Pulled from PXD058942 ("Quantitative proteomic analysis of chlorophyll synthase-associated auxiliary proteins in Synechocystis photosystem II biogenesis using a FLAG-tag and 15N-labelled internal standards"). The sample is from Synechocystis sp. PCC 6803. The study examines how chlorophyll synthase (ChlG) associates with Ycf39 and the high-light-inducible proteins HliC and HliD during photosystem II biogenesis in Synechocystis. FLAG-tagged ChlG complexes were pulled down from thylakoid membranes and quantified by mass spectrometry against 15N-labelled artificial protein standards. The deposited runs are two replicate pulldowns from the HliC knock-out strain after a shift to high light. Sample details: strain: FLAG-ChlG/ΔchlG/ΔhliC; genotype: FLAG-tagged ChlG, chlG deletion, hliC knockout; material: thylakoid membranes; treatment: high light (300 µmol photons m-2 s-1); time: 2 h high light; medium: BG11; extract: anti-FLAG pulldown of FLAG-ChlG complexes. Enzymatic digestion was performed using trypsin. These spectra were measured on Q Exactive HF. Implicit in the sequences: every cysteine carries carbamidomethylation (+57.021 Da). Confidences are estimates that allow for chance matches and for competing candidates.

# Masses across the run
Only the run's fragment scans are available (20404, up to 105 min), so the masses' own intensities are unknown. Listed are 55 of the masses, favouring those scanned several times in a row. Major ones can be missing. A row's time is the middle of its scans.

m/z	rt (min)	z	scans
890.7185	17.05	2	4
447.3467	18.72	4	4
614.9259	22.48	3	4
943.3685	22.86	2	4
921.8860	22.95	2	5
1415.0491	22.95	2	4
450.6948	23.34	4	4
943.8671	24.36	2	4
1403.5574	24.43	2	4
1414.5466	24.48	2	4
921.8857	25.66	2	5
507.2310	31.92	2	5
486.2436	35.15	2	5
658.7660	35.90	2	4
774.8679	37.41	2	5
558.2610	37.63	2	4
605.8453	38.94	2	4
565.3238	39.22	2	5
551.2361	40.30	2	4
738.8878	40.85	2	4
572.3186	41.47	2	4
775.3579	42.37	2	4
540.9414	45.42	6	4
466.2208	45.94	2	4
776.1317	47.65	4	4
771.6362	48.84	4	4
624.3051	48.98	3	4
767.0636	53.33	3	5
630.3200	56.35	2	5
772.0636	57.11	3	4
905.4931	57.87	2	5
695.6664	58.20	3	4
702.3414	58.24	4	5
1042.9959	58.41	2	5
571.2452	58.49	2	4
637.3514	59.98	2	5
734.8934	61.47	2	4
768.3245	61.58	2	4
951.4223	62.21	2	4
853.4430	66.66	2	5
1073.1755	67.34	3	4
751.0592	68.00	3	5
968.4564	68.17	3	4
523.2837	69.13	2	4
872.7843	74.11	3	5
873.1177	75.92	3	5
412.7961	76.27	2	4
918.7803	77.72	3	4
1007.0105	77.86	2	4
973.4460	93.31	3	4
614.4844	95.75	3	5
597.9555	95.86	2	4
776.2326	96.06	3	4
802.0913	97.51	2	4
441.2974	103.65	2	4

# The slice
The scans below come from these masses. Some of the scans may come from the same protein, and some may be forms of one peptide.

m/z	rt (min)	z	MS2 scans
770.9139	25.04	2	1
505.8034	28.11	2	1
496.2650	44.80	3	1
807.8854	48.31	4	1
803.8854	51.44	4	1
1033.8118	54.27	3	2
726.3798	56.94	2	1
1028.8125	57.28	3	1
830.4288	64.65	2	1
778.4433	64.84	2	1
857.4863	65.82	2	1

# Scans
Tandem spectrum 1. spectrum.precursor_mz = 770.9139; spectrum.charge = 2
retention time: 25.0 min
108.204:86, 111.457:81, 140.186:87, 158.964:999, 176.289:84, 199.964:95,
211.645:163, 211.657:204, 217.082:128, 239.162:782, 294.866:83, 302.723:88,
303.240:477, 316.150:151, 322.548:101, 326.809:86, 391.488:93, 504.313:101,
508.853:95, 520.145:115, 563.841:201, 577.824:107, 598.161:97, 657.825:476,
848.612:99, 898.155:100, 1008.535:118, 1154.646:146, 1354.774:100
Suggested sequence: SEVAPVEKPAPTTSK (fairly confident, 90%)
Protein: Sll1873 protein (sll1873, P74135)
Matched peaks:
mz,ion
316.150,b3+
1154.646,y11+
217.082,b2+
1008.535,b10+
577.824,y11++

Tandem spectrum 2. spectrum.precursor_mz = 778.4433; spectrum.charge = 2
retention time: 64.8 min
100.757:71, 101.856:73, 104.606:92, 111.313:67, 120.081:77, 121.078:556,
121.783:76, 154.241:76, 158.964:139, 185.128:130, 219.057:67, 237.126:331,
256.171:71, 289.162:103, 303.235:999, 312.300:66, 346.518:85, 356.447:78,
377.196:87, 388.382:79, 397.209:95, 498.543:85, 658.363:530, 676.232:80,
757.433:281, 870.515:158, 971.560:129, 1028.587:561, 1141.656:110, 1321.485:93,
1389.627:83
Suggested sequence: LAETLGTLVGQLAGGR (confident, 99%)
Protein: D-3-phosphoglycerate dehydrogenase (serA, P73821)
Matched peaks:
mz,ion
1028.587,y11+
658.363,y7+
757.433,y8+
870.515,y9+
185.128,b2+
971.560,y10+
289.162,y3+
397.209,b4-H2O+

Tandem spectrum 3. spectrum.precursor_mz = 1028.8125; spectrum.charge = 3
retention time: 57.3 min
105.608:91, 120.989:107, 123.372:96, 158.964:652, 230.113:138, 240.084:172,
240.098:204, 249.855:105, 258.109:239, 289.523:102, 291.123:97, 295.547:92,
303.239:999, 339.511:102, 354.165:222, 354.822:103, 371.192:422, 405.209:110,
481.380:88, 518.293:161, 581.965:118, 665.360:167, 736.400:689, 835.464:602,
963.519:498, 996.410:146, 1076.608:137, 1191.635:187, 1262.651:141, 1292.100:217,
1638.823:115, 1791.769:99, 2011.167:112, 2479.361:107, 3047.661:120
Suggested sequence: QELMTEYQAHETDTGSADLQVAFLTER selected as M+1 (leaning, 80%); alternatively QELMTEYQ(deam)AHETDTGSADLQVAFLTER (doubtful, 10%)
A deamidated peptide is hard to tell from a heavier isotope of the unmodified one.
Protein: Small ribosomal subunit protein uS15 (rpsO, P72866)
Matched peaks (first sequence):
mz,ion
736.400,y6+
835.464,y7+
963.519,y8+
371.192,b3+
258.109,b2+
354.165,b3-NH3+
240.098,b2-H2O+
1191.635,y10+
665.360,y5+
518.293,y4+
230.113,a2+
1076.608,y9+
405.209,y3+

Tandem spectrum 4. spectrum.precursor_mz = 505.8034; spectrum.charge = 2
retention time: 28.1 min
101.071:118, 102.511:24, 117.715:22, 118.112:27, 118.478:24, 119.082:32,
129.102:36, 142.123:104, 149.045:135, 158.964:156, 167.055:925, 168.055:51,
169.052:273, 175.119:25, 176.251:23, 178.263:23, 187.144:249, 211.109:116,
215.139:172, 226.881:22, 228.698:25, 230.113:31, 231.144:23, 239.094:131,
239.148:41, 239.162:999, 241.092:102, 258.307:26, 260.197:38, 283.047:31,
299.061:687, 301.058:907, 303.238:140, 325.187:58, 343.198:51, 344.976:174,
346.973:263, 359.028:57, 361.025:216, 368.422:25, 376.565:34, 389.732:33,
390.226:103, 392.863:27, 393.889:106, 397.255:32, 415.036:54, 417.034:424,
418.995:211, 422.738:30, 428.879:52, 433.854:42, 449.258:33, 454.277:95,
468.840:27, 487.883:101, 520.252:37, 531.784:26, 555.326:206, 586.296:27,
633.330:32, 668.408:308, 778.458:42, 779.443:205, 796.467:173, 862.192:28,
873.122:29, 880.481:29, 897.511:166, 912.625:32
Suggested sequence: ITQLTGHLK (confident, 99%)
Protein: Small ribosomal subunit protein uS15 (rpsO, P72866)
Matched peaks:
mz,ion
668.408,y6+
187.144,a2+
555.326,y5+
779.443,y7-NH3+
796.467,y7+
215.139,b2+
897.511,y8+
101.071,imm. Q
390.226,y7-NH3++
454.277,y4+
325.187,b3-H2O+
343.198,b3+
778.458,y7-H2O+
260.197,y2+
129.102,y1-H2O+
449.258,y8++
389.732,y7-H2O++
397.255,y3+
880.481,y8-NH3+

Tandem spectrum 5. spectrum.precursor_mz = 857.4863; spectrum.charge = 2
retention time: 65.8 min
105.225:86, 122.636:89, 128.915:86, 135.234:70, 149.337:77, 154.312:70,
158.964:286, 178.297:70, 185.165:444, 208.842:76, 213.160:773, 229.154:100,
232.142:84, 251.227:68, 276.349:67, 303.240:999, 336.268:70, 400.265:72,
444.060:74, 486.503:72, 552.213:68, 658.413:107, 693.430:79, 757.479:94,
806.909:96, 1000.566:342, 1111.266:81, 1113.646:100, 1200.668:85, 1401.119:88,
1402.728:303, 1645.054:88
Suggested sequence: VLVSDSIDQVGIDILK (fairly confident, 90%)
Protein: D-3-phosphoglycerate dehydrogenase (serA, P73821)
Matched peaks:
mz,ion
213.160,b2+
185.165,a2+
1000.566,y9+
1402.728,y13+
658.413,y6+
1113.646,y10+
757.479,y7+
1200.668,y11+

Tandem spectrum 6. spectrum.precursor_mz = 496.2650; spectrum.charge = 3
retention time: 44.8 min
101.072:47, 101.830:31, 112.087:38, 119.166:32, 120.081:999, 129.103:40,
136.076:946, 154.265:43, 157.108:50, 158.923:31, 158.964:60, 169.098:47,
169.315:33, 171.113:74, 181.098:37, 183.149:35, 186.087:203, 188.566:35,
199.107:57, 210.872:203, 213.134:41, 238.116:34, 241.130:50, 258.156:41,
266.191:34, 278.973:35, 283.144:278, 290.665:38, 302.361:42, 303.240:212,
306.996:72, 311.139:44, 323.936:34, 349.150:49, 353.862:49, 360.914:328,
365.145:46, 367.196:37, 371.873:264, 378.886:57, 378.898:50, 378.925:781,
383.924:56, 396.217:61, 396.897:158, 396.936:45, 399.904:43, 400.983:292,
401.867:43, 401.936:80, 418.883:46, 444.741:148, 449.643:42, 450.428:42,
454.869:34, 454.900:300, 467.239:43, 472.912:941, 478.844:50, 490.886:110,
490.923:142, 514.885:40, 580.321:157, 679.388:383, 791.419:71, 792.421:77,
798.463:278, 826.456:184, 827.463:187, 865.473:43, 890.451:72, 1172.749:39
Suggested sequence: no peptide assigned

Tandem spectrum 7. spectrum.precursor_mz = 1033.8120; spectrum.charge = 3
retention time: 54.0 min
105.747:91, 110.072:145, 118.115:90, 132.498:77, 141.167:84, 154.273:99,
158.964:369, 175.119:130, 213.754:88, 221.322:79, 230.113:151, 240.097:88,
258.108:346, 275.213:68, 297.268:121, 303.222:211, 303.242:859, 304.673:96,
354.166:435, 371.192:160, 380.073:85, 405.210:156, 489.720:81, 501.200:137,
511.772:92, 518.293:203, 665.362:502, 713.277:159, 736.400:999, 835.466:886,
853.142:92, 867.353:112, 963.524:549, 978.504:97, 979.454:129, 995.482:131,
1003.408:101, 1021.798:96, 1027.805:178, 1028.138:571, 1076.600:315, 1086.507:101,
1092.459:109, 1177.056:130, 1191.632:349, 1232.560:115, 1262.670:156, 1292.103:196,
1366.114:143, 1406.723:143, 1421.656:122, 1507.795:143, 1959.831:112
Suggested sequence: QELM(ox)TEYQAHETDTGSADLQVAFLTER (confident, 99%)
Protein: Small ribosomal subunit protein uS15 (rpsO, P72866)
Matched peaks:
mz,ion
736.400,y6+
835.466,y7+
1028.138,parent-NH3+++
963.524,y8+
665.362,y5+
354.166,b3-NH3+
1191.632,y10+
258.108,b2+
1076.600,y9+
518.293,y4+
1027.805,parent-H2O+++
371.192,b3+
405.210,y3+
1262.670,y11+
230.113,a2+
110.072,imm. H
1406.723,y13+
501.200,b4-NH3+
995.482,y18++
175.119,y1+
1421.656,y25++
1232.560,y22-NH3++
867.353,b15-NH3++
1092.459,b9-H2O+
1003.408,b18-H2O++
1086.507,y20-NH3++
240.097,b2-H2O+

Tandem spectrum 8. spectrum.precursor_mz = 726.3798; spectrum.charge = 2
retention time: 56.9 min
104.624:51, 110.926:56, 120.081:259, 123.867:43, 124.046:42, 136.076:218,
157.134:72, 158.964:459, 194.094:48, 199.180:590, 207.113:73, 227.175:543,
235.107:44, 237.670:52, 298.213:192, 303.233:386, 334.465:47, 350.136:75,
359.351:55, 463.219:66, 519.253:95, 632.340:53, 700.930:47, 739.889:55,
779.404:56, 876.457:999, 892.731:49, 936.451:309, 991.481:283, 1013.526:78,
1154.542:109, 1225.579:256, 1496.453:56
Suggested sequence: LLAYDPFISQER (confident, 99%)
Protein: D-3-phosphoglycerate dehydrogenase (serA, P73821)
Matched peaks:
mz,ion
876.457,y7+
199.180,a2+
227.175,b2+
991.481,y8+
120.081,imm. F
1225.579,y10+
136.076,imm. Y
298.213,b3+
1154.542,y9+
519.253,y4+
350.136,internal-AYD
207.113,internal-AY-CO
463.219,internal-LAYD
779.404,y6+
632.340,y5+
235.107,internal-AY

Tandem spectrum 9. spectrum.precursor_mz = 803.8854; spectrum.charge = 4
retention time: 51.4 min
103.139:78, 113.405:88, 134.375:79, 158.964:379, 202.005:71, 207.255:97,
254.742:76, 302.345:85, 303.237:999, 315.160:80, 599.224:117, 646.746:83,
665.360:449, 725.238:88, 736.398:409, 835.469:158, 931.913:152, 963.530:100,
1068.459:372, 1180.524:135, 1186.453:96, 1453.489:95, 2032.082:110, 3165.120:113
Suggested sequence: KQELMTEYQAHETDTGSADLQVAFLTER selected as M+1 (tentative, 60%)
Protein: Small ribosomal subunit protein uS15 (rpsO, P72866), if the peptide is right
Matched peaks:
mz,ion
665.360,y5+
736.398,y6+
1068.459,b19++
835.469,y7+
931.913,b16++
1180.524,b21-NH3++
963.530,y8+

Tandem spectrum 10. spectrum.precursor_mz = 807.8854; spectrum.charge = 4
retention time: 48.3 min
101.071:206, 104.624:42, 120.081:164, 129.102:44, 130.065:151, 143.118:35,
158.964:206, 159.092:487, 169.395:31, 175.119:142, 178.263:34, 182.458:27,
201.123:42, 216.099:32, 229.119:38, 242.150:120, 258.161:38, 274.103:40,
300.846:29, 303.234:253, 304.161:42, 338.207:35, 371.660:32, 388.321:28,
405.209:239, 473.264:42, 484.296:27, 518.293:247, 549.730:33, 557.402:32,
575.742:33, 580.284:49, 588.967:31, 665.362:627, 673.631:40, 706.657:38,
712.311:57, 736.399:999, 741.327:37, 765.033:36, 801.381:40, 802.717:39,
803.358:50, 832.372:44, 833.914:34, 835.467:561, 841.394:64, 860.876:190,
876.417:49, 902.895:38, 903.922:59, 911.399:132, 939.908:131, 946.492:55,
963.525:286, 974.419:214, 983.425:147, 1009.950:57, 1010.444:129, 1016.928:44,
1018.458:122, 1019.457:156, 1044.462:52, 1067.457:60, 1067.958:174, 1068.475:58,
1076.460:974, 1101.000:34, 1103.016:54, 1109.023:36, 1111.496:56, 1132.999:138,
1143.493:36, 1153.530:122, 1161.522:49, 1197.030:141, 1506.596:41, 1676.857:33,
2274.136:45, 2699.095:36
Suggested sequence: KQELM(ox)TEYQAHETDTGSADLQVAFLTER selected as M+1 (confident, 99%)
Protein: Small ribosomal subunit protein uS15 (rpsO, P72866)
Matched peaks:
mz,ion
736.399,y6+
1076.460,b19++
665.362,y5+
835.467,y7+
963.525,y8+
518.293,y4+
405.209,y3+
974.419,b17-H2O++
101.071,imm. Q
860.876,b14++
1067.958,b19-H2O++ M+1
983.425,b17++
175.119,y1+
1197.030,b21++
1132.999,b20++
911.399,b15++
939.908,b16++
242.150,internal-LQ
1067.457,b19-H2O++
946.492,y8-NH3+
803.358,b13++
876.417,b7+
201.123,internal-DL-CO
473.264,y8-H2O++
304.161,y2+
274.103,internal-DTG
902.895,b15-NH3++
229.119,internal-DL
216.099,internal-GSA

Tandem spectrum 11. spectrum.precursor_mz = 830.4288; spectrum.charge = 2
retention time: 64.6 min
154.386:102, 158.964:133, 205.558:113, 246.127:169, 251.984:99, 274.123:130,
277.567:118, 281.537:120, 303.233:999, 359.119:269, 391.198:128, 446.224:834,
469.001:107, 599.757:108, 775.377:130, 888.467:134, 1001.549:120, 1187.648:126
Suggested sequence: DENLSVIISEIPSDK selected as M+1 (fairly confident, 90%)
Protein: CyanoP (psbP, P73952)
Matched peaks:
mz,ion
446.224,y4+
359.119,b3+
888.467,y8+
775.377,y7+
1187.648,y11+
1001.549,y9+

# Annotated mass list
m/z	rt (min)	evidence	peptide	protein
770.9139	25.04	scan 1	SEVAPVEKPAPTTSK	Sll1873 protein (P74135)
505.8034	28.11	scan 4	ITQLTGHLK	rpsO
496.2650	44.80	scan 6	not assigned	-
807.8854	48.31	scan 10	KQELM(ox)TEYQAHETDTGSADLQVAFLTER selected as M+1	rpsO
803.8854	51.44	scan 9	KQELMTEYQAHETDTGSADLQVAFLTER selected as M+1 (uncertain)	rpsO, if the peptide is right
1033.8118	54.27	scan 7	QELM(ox)TEYQAHETDTGSADLQVAFLTER	rpsO
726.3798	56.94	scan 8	LLAYDPFISQER	serA
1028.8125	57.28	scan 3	QELMTEYQAHETDTGSADLQVAFLTER selected as M+1 (uncertain)	rpsO
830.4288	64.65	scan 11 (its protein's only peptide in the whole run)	DENLSVIISEIPSDK selected as M+1	psbP (rests on one peptide)
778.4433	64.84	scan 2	LAETLGTLVGQLAGGR	serA
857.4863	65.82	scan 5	VLVSDSIDQVGIDILK	serA

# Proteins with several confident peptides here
- Scans 2, 5 and 8: 3 peptides of D-3-phosphoglycerate dehydrogenase (serA, P73821). These scans cover residues 32-47, 193-204 and 357-372 of its 554 residues.
- Scans 3, 4, 7 and 10: 3 peptides of Small ribosomal subunit protein uS15 (rpsO, P72866). These scans cover residues 8-44 of its 89 residues. Scan 9 may belong here too.